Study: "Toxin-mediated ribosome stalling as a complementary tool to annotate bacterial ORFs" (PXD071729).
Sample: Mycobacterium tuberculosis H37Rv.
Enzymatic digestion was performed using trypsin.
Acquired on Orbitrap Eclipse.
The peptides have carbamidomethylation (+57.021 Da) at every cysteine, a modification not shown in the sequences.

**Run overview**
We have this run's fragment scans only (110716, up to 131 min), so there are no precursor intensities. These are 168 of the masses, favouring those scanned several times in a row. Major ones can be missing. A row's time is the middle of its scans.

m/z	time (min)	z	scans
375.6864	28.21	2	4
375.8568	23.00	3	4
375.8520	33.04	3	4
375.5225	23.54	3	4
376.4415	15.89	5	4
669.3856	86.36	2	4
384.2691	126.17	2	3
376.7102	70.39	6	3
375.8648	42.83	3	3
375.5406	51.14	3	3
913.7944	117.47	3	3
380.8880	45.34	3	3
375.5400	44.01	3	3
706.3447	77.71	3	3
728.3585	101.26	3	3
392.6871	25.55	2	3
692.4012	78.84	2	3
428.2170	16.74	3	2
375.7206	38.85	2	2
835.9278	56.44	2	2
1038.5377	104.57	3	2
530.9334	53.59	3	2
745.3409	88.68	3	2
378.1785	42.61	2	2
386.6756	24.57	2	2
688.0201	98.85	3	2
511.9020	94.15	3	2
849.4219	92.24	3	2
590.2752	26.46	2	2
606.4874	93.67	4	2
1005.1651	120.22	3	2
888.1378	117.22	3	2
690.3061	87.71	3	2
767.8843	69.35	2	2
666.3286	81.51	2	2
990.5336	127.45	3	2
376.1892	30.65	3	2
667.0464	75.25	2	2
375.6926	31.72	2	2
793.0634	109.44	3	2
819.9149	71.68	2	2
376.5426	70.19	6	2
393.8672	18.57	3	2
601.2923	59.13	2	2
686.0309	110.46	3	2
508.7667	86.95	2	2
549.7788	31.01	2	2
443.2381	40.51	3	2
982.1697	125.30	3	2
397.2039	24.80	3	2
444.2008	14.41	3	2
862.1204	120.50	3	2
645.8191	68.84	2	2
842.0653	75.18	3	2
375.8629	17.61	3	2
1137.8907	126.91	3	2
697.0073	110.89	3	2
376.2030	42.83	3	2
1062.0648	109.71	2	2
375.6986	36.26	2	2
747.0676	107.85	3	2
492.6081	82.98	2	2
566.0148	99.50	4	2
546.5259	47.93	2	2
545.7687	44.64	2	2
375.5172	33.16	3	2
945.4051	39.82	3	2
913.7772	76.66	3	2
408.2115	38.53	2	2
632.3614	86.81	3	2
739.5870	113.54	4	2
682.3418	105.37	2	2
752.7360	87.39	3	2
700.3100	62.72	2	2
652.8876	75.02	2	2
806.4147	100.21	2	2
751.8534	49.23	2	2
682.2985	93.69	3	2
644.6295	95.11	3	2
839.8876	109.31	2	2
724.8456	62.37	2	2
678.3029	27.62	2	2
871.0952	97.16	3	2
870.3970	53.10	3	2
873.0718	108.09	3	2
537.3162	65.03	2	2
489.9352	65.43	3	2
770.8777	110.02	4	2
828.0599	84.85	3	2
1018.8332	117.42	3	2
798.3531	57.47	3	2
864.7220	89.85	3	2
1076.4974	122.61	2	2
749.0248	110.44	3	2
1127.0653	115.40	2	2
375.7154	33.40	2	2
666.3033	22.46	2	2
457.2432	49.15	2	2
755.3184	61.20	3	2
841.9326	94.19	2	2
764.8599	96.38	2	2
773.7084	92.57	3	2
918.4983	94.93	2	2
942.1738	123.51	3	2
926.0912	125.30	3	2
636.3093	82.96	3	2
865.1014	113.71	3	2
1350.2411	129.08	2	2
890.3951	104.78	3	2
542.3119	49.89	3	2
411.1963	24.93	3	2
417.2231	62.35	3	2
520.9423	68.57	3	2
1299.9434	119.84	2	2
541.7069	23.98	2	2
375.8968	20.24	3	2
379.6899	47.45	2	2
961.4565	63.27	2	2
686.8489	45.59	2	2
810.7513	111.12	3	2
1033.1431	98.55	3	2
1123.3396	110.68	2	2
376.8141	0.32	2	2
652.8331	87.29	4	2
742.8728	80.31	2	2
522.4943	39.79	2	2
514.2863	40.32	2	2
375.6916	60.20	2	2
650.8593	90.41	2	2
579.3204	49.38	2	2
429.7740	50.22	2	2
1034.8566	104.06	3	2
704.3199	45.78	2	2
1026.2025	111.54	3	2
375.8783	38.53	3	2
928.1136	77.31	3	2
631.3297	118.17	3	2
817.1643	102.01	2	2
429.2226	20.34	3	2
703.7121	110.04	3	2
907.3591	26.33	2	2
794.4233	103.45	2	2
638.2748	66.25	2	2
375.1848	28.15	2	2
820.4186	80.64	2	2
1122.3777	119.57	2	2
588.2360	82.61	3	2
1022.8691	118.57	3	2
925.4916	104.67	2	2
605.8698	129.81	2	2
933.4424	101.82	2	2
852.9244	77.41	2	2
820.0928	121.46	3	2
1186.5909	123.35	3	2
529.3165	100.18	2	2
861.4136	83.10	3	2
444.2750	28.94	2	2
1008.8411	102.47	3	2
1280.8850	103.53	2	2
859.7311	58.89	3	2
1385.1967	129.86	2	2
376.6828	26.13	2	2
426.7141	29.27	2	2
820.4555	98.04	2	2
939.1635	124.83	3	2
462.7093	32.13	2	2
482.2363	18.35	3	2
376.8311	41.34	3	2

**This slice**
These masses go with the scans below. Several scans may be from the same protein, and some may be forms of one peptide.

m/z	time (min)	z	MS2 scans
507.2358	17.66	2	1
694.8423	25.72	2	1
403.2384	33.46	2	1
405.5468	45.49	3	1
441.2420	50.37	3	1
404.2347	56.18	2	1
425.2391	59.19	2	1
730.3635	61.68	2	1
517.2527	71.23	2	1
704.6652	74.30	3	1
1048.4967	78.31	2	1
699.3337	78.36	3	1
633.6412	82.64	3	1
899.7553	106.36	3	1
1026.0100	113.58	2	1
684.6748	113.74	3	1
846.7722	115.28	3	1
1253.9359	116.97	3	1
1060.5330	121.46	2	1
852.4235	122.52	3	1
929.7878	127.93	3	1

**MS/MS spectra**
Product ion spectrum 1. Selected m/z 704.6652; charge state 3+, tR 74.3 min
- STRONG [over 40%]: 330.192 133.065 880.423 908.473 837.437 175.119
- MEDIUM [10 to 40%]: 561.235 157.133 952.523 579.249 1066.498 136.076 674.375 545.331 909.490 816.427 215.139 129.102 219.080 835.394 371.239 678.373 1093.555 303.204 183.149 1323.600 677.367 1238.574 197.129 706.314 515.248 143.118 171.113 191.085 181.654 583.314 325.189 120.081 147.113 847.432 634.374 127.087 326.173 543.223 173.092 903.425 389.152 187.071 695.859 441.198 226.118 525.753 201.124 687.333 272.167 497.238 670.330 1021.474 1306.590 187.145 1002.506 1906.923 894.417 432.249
First choice: M[+15.9949]ASTATPIDDGQAYELEGVK
Reliability: high, 99%
Not ruled out: -
Source protein: Probable acyl-CoA dehydrogenase FadE10 (fadE10, P9WQF7)
Marked peaks:
y1-H2O: 129.102
imm Y: 136.076
y1: 147.113
a2: 191.085
b2: 219.080
y3: 303.204
int PID: 326.173
b4-H2O: 389.152
y4: 432.249
int PIDD: 441.198
b6-CH4SO: 515.248
y5: 545.331
b6-H2O: 561.235
b6: 579.249
y6: 674.375
y7: 837.437
y8: 908.473
y10: 1093.555
y12-NH3: 1306.590
y12: 1323.600

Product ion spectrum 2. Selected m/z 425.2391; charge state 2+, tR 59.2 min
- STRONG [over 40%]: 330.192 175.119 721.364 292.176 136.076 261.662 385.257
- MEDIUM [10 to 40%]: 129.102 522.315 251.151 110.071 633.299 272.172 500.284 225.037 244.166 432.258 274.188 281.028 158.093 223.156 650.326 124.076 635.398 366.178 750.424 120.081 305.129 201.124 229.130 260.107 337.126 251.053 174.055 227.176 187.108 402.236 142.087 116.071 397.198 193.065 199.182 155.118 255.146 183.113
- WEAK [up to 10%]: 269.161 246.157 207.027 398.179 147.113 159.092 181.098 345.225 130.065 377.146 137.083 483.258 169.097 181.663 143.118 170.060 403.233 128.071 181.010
First choice: KPHSGAPR
Reliability: low, 45%
Not ruled out: -
Source protein: Uncharacterized protein (ERS027661_01755, A0A654ZZG4), if the peptide is right
Marked peaks:
imm H: 110.071
y1-NH3: 158.093
y1: 175.119
y2-NH3: 255.146
y2: 272.172
y7: 721.364

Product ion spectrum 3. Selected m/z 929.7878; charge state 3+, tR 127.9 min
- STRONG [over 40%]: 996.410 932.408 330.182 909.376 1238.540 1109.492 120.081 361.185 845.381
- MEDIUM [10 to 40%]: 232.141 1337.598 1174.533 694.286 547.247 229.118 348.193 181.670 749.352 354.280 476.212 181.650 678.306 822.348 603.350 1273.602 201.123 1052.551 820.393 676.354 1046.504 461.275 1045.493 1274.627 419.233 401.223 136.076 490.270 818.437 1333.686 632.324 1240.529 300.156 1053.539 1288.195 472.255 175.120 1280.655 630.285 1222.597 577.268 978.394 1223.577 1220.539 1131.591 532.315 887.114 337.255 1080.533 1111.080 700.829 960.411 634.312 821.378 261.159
First choice: ISFIAATNYALDAVVELSSQM[+15.9949]ADEGR
Reliability: high, 99%
Not ruled out: -
Source protein: Probable acyl-CoA dehydrogenase FadE10 (fadE10, P9WQF7)
Marked peaks:
imm F: 120.081
imm Y: 136.076
y1: 175.120
b2: 201.123
int LD: 229.118
y2: 232.141
int FI: 261.159
int ALD: 300.156
b3-H2O: 330.182
b3: 348.193
y3: 361.185
int SFIA: 419.233
b4: 461.275
y4: 476.212
b5: 532.315
y5: 547.247
b6: 603.350
y6-CH4SO: 630.285
y6: 694.286
b8: 818.437
y7: 822.348
y8-CH4SO: 845.381
y8: 909.376
y9-CH4SO: 932.408
y9-H2O: 978.394
y9: 996.410
y10-CH4SO: 1045.493
y10-CH4SO 13C: 1046.504
b10: 1052.551
y10: 1109.492
y11-CH4SO: 1174.533
y11-H2O: 1220.539
y11: 1238.540
y12-CH4SO: 1273.602
b12: 1280.655
b13-H2O: 1333.686
y12: 1337.598

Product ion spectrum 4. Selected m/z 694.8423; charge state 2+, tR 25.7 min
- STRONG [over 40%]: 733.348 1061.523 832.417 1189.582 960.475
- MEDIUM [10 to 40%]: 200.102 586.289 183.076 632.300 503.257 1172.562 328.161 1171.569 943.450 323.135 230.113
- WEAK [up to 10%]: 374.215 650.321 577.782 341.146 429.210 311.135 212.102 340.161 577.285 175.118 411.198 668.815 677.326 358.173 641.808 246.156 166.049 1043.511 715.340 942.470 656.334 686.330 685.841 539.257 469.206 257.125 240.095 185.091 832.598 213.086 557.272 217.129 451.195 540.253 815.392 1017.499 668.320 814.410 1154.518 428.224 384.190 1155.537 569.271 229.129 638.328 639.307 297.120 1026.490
First choice: AQQTQVTEEQAR
Reliability: high, 99%
Not ruled out: -
Source protein: Probable acyl-CoA dehydrogenase FadE10 (fadE10, P9WQF7)
Marked peaks:
y1: 175.118
b2-NH3: 183.076
b2: 200.102
int QT-H2O: 212.102
y2-NH3: 229.129
int QT: 230.113
y2: 246.156
int QQ: 257.125
b3-NH3: 311.135
b3: 328.161
y6-H2O²⁺: 358.173
y3: 374.215
b4-H2O: 411.198
b4: 429.210
y4: 503.257
b5-H2O: 539.257
b5: 557.272
y10-H2O²⁺: 586.289
y5: 632.300
b6-H2O: 638.328
b6-NH3: 639.307
y11-H2O²⁺: 650.321
b6: 656.334
precursor-H2O²⁺: 685.841
precursor-NH3²⁺: 686.330
y6-H2O: 715.340
y6: 733.348
y7-H2O: 814.410
y7-NH3: 815.392
y7: 832.417
y8-H2O: 942.470
y8-NH3: 943.450
y8: 960.475
y9-H2O: 1043.511
y9: 1061.523
y10-H2O: 1171.569
y10-NH3: 1172.562
y10: 1189.582

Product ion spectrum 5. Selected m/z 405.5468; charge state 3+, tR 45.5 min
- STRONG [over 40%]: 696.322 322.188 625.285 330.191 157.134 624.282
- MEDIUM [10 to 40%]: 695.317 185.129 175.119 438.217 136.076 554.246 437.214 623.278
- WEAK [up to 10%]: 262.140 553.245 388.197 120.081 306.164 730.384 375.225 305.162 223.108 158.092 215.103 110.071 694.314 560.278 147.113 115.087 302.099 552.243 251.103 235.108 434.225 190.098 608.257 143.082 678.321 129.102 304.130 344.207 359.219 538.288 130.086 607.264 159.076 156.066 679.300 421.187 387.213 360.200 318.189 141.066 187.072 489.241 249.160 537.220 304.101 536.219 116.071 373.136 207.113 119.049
First choice: YALHGIAEQGR
Reliability: fairly high, 90%
Not ruled out: -
Source protein: Acyl-[acyl-carrier-protein] dehydrogenase MbtN (mbtN, P9WQF9)
Marked peaks:
imm H: 110.071
imm Y: 136.076
y1-NH3: 158.092
y1: 175.119
a2: 207.113
b2: 235.108
y3: 360.200
y8²⁺: 434.225
y4: 489.241
y5: 560.278
y7: 730.384
Further peaks fit a co-eluting peptide: LAADDFR, charge 2, m/z 404.20; its peaks: b2 185.129, y2 322.188, y3 437.214, y4 552.243, y5 623.278, y6 694.314

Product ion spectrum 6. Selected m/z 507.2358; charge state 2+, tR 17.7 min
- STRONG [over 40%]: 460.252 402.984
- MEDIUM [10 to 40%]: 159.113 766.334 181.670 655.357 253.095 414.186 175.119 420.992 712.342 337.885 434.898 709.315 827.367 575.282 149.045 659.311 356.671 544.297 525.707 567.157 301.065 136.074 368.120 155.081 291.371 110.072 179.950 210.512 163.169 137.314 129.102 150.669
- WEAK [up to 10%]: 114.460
First choice: SVDHDPTSR
Reliability: fairly high, 90%
Not ruled out: -
Source protein: Acyl-[acyl-carrier-protein] dehydrogenase MbtN (mbtN, P9WQF9)
Marked peaks:
imm H: 110.072
a2: 159.113
y1: 175.119
y6²⁺: 356.671
int DHD: 368.120
y7²⁺: 414.186
y4: 460.252
y5: 575.282
y6: 712.342
y7: 827.367

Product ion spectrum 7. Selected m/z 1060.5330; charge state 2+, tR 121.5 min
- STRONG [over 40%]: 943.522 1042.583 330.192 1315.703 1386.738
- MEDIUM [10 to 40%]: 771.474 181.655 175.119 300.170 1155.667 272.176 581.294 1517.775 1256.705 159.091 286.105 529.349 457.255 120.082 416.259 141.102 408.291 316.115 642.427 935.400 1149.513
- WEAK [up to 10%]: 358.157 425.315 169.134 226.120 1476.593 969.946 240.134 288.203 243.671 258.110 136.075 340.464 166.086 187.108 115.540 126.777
First choice: LWSSEMACLVGDELLQIR
Reliability: high, 99%
Not ruled out: -
Source protein: Probable acyl-CoA dehydrogenase FadE10 (fadE10, P9WQF7)
Marked peaks:
imm W: 159.091
y1: 175.119
a2: 272.176
y2: 288.203
b2: 300.170
int DEL: 358.157
y3: 416.259
y4: 529.349
y5: 642.427
y6: 771.474
y8: 943.522
y9: 1042.583
y10: 1155.667
y11: 1315.703
y12: 1386.738
y13: 1517.775

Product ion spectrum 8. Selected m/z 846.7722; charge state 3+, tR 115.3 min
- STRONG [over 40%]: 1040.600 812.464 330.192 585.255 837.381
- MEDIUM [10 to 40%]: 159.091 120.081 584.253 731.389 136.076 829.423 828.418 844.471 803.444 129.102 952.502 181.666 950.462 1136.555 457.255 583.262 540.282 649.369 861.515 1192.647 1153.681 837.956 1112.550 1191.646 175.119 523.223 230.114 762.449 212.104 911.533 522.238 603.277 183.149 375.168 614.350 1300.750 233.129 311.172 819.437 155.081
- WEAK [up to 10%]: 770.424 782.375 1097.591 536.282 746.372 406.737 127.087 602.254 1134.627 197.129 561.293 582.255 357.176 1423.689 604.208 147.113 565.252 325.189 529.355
First choice: VGAGPLDTAAVCIDTWVPADALVAR
Reliability: fairly high, 90%
Not ruled out: -
Source protein: Acyl-[acyl-carrier-protein] dehydrogenase MbtN (mbtN, P9WQF9)
Marked peaks:
a2: 129.102
imm W: 159.091
y1: 175.119
y8²⁺: 406.737
y5: 529.355
y8: 812.464
y9: 911.533
b11: 952.502
y10: 1097.591
b12: 1112.550
b15-H2O: 1423.689
Further peaks fit a co-eluting peptide: VLDAHILVLCGPIWLGDNSSVMK, charge 3, m/z 846.45; its peaks: y1 147.113, b5 536.282, b6 649.369, b7 762.449, y8 837.381, b8 861.515, y9 950.462

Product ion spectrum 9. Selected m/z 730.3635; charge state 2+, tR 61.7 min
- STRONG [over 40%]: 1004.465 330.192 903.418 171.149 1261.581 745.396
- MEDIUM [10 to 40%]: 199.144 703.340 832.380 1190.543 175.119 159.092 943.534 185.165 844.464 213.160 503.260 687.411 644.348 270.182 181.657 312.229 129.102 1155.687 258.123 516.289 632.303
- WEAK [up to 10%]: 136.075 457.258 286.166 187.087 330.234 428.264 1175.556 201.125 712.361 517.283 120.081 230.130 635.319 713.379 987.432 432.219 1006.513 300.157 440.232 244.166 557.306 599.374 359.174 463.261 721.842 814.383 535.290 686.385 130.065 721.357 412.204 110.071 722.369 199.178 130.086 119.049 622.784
First choice: VVAWTAEAEAQER
Reliability: high, 99%
Not ruled out: -
Source protein: Acyl-[acyl-carrier-protein] dehydrogenase MbtN (mbtN, P9WQF9)
Marked peaks:
imm W: 159.092
a2: 171.149
y1: 175.119
b2: 199.144
int AW-CO: 230.130
int AW: 258.123
b3: 270.182
int AWT: 359.174
y3: 432.219
y4: 503.260
b5: 557.306
y11-NH3²⁺: 622.784
y5: 632.303
y6: 703.340
precursor-H2O²⁺: 721.357
precursor-NH3²⁺: 721.842
y7: 832.380
y8: 903.418
y9-NH3: 987.432
y9: 1004.465
y10: 1190.543
y11: 1261.581

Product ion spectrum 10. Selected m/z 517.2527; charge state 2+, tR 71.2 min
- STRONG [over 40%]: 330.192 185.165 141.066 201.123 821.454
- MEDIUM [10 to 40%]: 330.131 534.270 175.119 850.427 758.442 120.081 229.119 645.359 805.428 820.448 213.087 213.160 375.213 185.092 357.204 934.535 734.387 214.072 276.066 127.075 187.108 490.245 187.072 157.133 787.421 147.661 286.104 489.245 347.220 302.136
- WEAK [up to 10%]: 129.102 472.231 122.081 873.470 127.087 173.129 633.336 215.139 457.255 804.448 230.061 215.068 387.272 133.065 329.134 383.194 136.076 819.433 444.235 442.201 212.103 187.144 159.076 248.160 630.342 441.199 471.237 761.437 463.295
First choice: CDLEELVR
Reliability: fairly high, 90%
Not ruled out: -
Source protein: Peptidase M20 dimerisation domain-containing protein (Rv2522c, I6X4J0)
Marked peaks:
y1: 175.119
b2: 276.066
y3: 387.272
y5: 645.359
y6: 758.442
y7: 873.470

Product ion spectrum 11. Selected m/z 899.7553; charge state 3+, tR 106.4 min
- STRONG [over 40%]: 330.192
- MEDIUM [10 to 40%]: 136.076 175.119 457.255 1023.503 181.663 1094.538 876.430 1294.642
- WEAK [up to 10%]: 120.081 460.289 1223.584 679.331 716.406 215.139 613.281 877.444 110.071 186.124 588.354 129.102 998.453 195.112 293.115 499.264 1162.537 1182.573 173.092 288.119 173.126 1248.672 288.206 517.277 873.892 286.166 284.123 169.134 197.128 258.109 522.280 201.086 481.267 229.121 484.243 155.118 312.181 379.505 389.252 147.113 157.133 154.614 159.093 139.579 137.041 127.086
First choice: TADPVEGEQAYELAEAFCQQATLR
Reliability: high, 99%
Not ruled out: -
Source protein: Probable acyl-CoA dehydrogenase FadE10 (fadE10, P9WQF7)
Marked peaks:
imm F: 120.081
imm Y: 136.076
b2: 173.092
y1: 175.119
y3-H2O²⁺: 186.124
int ADP: 284.123
y5-NH3²⁺: 286.166
b3: 288.119
y2: 288.206
y3: 389.252
y4: 460.289
b5: 484.243
y5: 588.354
b6: 613.281
y6: 716.406
y7: 876.430
b10: 998.453
y8: 1023.503
y9: 1094.538
y10: 1223.584
y11: 1294.642

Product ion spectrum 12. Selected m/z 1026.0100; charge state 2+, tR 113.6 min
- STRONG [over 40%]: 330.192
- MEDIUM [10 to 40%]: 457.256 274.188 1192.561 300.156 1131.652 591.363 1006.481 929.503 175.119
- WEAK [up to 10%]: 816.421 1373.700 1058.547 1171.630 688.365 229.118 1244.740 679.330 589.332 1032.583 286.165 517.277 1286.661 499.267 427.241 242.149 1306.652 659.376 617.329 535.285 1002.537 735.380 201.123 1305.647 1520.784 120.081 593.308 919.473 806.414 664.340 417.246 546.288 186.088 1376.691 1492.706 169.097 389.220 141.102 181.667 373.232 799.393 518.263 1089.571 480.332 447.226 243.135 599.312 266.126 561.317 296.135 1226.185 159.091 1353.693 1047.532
First choice: VEALFDALWSNTDSIDVR
Reliability: high, 99%
Not ruled out: -
Source protein: Probable acyl-CoA dehydrogenase FadE10 (fadE10, P9WQF7)
Marked peaks:
imm F: 120.081
imm W: 159.091
y1: 175.119
a2: 201.123
b2: 229.118
y2: 274.188
b3: 300.156
y3: 389.220
int ALFD: 447.226
y5: 589.332
y9: 1006.481
y10: 1192.561
y11: 1305.647
y11 13C: 1306.652
y12: 1376.691
Further peaks fit a co-eluting peptide: VLIHQPSLSGVIQGQFSDLEIQAAEIER, charge 3, m/z 1026.55; its peaks: y3 417.246, y4 546.288, b5 591.363, y5 617.329, y6 688.365, y7 816.421, y8 929.503, b10 1032.583, y9 1058.547, b11 1131.652, y10 1171.630, b12 1244.740, y11 1286.661, y12 1373.700

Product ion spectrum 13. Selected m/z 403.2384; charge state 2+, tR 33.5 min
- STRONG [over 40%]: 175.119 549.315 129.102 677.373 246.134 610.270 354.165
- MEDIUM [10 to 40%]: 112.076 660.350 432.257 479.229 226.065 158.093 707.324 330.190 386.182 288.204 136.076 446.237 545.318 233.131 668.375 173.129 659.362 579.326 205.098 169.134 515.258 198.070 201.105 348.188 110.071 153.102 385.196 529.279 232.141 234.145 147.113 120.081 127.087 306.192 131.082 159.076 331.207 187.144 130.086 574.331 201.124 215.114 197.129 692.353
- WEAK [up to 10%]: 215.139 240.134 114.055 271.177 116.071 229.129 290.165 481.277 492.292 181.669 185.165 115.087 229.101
First choice: KQGFLGR
Reliability: high, 99%
Not ruled out: -
Source protein: Probable acyl-CoA dehydrogenase FadE10 (fadE10, P9WQF7)
Marked peaks:
imm F: 120.081
y1-NH3: 158.093
y1: 175.119
y2-NH3: 215.114
y2: 232.141
b2-NH3: 240.134
y4: 492.292
y5: 549.315
b5: 574.331
y6-NH3: 660.350
y6: 677.373

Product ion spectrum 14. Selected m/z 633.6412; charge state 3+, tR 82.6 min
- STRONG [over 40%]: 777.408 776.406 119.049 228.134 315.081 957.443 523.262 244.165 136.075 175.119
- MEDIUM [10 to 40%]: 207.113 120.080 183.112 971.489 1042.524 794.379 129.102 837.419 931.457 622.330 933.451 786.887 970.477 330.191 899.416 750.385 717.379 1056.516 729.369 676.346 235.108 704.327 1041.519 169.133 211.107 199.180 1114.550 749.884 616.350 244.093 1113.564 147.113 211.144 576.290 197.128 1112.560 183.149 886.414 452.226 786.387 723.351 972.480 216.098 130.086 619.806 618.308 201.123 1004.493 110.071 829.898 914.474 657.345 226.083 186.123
First choice: IPSEYGGLNMSQVAYNR
Reliability: high, 99%
Not ruled out: -
Source protein: Probable acyl-CoA dehydrogenase FadE10 (fadE10, P9WQF7)
Marked peaks:
imm Y: 136.075
y1: 175.119
a2: 183.149
b2: 211.144
y3: 452.226
y4: 523.262
y5: 622.330
b7: 704.327
y6: 750.385
y7: 837.419
b9: 931.457

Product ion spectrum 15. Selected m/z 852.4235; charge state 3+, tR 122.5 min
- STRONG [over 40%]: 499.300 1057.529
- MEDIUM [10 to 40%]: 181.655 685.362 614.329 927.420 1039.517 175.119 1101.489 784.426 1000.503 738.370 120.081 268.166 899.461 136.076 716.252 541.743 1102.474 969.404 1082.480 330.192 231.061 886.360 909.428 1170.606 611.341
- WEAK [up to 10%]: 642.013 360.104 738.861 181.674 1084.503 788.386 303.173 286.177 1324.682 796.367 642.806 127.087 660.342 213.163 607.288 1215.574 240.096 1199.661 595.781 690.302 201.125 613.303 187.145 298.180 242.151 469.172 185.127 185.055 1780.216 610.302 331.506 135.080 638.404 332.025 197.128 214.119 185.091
First choice: DDEGGGNAVATILATLGTDVADPVQR
Reliability: high, 99%
Not ruled out: -
Source protein: Putative diacyglycerol O-acyltransferase Rv3480c (Rv3480c, P9WKA7) (or a close relative)
Marked peaks:
y1: 175.119
int LA: 185.127
int PV: 197.128
b2: 231.061
int AVA: 242.151
int ATI-H2O: 268.166
int ATI: 286.177
y2: 303.173
b3: 360.104
y4: 499.300
y5: 614.329
y6: 685.362
b8: 716.252
y7: 784.426
b10: 886.360
y8: 899.461
b11-H2O: 969.404
y9: 1000.503
y10-H2O: 1039.517
y10: 1057.529
b12-H2O: 1082.480
y11: 1170.606
y13-H2O: 1324.682

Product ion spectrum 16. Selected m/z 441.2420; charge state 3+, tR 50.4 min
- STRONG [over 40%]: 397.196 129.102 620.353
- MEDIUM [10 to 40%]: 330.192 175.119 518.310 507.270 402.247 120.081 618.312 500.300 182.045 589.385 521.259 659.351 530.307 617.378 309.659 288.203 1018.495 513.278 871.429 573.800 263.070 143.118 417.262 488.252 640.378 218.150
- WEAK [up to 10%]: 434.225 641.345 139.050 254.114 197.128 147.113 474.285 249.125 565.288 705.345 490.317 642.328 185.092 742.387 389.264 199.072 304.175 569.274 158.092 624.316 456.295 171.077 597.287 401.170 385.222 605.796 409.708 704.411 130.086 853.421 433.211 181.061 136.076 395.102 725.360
First choice: RFLTVSPSSEAK
Reliability: high, 99%
Not ruled out: -
Source protein: Probable acyl-CoA dehydrogenase FadE10 (fadE10, P9WQF7)
Marked peaks:
imm F: 120.081
y1-H2O: 129.102
y1-NH3: 130.086
y1: 147.113
y2: 218.150
b2: 304.175
y6²⁺: 309.659
a3: 389.264
int PSSE: 401.170
b3: 417.262
y4: 434.225
a4: 490.317
b4-H2O: 500.300
b4: 518.310
y5: 521.259
a5: 589.385
b5: 617.378
y6: 618.312
b6: 704.411
y7: 705.345

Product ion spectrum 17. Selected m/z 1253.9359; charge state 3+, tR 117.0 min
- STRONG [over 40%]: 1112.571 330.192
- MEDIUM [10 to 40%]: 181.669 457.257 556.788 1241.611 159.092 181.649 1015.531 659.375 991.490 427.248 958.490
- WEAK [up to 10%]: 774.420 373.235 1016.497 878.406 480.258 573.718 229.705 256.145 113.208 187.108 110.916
First choice: YTWLEQGILDQSEGTGPWIASWEPGPSTEANLAR
Reliability: low, 60%
Not ruled out: -
Source protein: Probable acyl-CoA dehydrogenase FadE10 (fadE10, P9WQF7), if the peptide is right
Marked peaks:
imm W: 159.092
y11²⁺: 556.788
b7: 878.406
y9: 958.490
b8: 991.490
y11: 1112.571
y12: 1241.611

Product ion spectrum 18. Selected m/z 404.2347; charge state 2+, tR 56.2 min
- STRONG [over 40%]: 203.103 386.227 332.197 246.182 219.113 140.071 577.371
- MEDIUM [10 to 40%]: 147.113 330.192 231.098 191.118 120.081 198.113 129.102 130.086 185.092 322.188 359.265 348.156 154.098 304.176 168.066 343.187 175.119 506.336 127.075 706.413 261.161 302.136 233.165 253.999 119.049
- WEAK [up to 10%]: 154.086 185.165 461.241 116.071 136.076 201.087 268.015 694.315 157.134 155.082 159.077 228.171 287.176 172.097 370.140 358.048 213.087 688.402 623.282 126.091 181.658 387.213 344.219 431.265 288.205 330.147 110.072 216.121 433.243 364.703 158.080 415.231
First choice: TEAFLVK
Reliability: high, 99%
Not ruled out: -
Source protein: Probable acyl-CoA dehydrogenase FadE10 (fadE10, P9WQF7)
Marked peaks:
imm F: 120.081
y1-H2O: 129.102
y1-NH3: 130.086
y1: 147.113
a2: 203.103
b2-H2O: 213.087
y2-H2O: 228.171
b2: 231.098
y2: 246.182
b3: 302.136
int EAF-H2O: 330.147
int AFL: 332.197
int EAF: 348.156
y3: 359.265
int AFLV: 431.265
int EAFL: 461.241
y4: 506.336
y5: 577.371
y6-H2O: 688.402
y6: 706.413

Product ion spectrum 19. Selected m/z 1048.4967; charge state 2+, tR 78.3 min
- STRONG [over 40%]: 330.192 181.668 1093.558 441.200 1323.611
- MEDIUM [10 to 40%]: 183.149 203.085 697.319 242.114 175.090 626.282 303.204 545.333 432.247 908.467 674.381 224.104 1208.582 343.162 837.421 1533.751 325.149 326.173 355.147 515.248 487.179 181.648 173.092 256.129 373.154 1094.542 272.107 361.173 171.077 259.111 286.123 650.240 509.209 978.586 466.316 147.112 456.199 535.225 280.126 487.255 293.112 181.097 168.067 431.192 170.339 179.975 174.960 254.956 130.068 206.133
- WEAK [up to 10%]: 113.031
Relative to scan 1, the neutral mass is about 15.99 Da lighter. Shared peaks include that scan's y1, y3, y4, y5, y6, y8, y10 and y12. Shifted by that mass: that scan's b2 to 203.085.
First choice: MASTATPIDDGQAYELEGVK
Reliability: high, 99%
Not ruled out: -
Source protein: Probable acyl-CoA dehydrogenase FadE10 (fadE10, P9WQF7)
Marked peaks:
y1: 147.112
a2: 175.090
b2: 203.085
b3-H2O: 272.107
y3: 303.204
int PID: 326.173
int STAT: 361.173
b4-H2O: 373.154
y4: 432.247
int PIDD: 441.200
y5: 545.333
int PIDDGQ: 626.282
y6: 674.381
y8: 908.467
y10: 1093.558
y11: 1208.582
y12: 1323.611
y14: 1533.751

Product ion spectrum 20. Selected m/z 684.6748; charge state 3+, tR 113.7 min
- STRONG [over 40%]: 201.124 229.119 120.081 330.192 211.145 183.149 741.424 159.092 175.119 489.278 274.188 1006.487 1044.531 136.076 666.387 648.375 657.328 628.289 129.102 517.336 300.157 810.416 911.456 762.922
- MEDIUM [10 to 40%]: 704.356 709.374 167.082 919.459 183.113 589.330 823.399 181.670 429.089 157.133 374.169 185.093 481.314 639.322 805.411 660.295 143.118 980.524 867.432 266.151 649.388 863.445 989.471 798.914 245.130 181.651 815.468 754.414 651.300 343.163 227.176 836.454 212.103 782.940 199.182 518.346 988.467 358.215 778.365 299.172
First choice: VEALFDALWSNTDSIDVR isolated at M+1
Reliability: high, 99%
Not ruled out: -
Source protein: Probable acyl-CoA dehydrogenase FadE10 (fadE10, P9WQF7)
Marked peaks:
imm F: 120.081
imm W: 159.092
y1: 175.119
a2: 201.124
b2: 229.119
y2: 274.188
b3: 300.157
y5: 589.330
b6-H2O: 657.328
y6: 704.356
y7: 805.411
y15-H2O²⁺: 867.432
y8: 919.459
y9-H2O: 988.467
y9-H2O 13C: 989.471
y9: 1006.487

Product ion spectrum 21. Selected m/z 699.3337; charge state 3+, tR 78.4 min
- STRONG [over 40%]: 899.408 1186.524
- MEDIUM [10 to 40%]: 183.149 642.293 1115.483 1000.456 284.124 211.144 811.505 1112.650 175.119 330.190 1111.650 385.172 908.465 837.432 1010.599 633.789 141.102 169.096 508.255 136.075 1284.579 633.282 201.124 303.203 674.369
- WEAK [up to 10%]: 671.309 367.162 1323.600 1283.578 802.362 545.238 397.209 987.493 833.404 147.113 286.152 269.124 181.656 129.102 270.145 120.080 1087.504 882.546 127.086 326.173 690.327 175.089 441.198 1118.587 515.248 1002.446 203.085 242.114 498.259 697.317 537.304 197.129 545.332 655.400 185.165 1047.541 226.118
Same neutral mass as scan 19, at another charge and at about the same time. The peaks in common include that scan's b2, y1, y3, y5, y6, y8 and y12.
First choice: MASTATPIDDGQAYELEGVK
Reliability: fairly high, 90%
Not ruled out: -
Source protein: Probable acyl-CoA dehydrogenase FadE10 (fadE10, P9WQF7)
Marked peaks:
y1-H2O: 129.102
imm Y: 136.075
y1: 147.113
a2: 175.089
b2: 203.085
y3: 303.203
b6-H2O: 545.238
y5: 545.332
b7-H2O: 642.293
y6: 674.369
y7: 837.432
y8: 908.465
y12: 1323.600
Further peaks fit a co-eluting peptide: LPADTPMYGFER, charge 2, m/z 698.83; its peaks: y1 175.119, b2 211.144, b4 397.209, y5 671.309, y7 899.408, y8 1000.456, y9 1115.483, y10 1186.524

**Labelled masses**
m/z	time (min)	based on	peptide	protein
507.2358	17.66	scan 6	SVDHDPTSR	mbtN
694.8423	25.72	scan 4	AQQTQVTEEQAR	fadE10
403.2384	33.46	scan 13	KQGFLGR	fadE10
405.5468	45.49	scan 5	YALHGIAEQGR	mbtN
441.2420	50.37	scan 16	RFLTVSPSSEAK	fadE10
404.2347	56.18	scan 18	TEAFLVK	fadE10
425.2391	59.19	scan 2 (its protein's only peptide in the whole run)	KPHSGAPR (only a guess)	Uncharacterized protein (A0A654ZZG4), if the peptide is right (rests on one peptide)
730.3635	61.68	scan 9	VVAWTAEAEAQER	mbtN
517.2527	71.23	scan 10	CDLEELVR	Peptidase M20 dimerisation domain-containing protein (I6X4J0)
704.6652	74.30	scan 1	M[+15.9949]ASTATPIDDGQAYELEGVK	fadE10
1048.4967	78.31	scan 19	MASTATPIDDGQAYELEGVK	fadE10
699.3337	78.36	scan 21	MASTATPIDDGQAYELEGVK	fadE10
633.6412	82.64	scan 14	IPSEYGGLNMSQVAYNR	fadE10
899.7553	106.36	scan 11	TADPVEGEQAYELAEAFCQQATLR	fadE10
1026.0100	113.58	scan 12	VEALFDALWSNTDSIDVR	fadE10
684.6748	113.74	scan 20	VEALFDALWSNTDSIDVR isolated at M+1	fadE10
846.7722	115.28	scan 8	VGAGPLDTAAVCIDTWVPADALVAR	mbtN
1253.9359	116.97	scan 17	YTWLEQGILDQSEGTGPWIASWEPGPSTEANLAR (uncertain)	fadE10, if the peptide is right
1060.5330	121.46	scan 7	LWSSEMACLVGDELLQIR	fadE10
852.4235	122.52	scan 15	DDEGGGNAVATILATLGTDVADPVQR	Rv3480c (or a close relative)
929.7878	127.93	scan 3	ISFIAATNYALDAVVELSSQM[+15.9949]ADEGR	fadE10

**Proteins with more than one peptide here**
- Scans 1, 3, 4, 7, 11, 12, 13, 14, 16, 18, 19, 20 and 21: 10 peptides of Probable acyl-CoA dehydrogenase FadE10 (fadE10, P9WQF7). These scans cover residues 2-13, 57-63, 100-116, 182-201, 333-358, 370-387, 524-530, 553-594 and 638-649 of its 650 residues. Scan 17 may belong here too.
- Scans 5, 6, 8 and 9: 4 peptides of Acyl-[acyl-carrier-protein] dehydrogenase MbtN (mbtN, P9WQF9). These scans cover residues 22-34, 167-175, 198-222 and 292-302 of its 386 residues.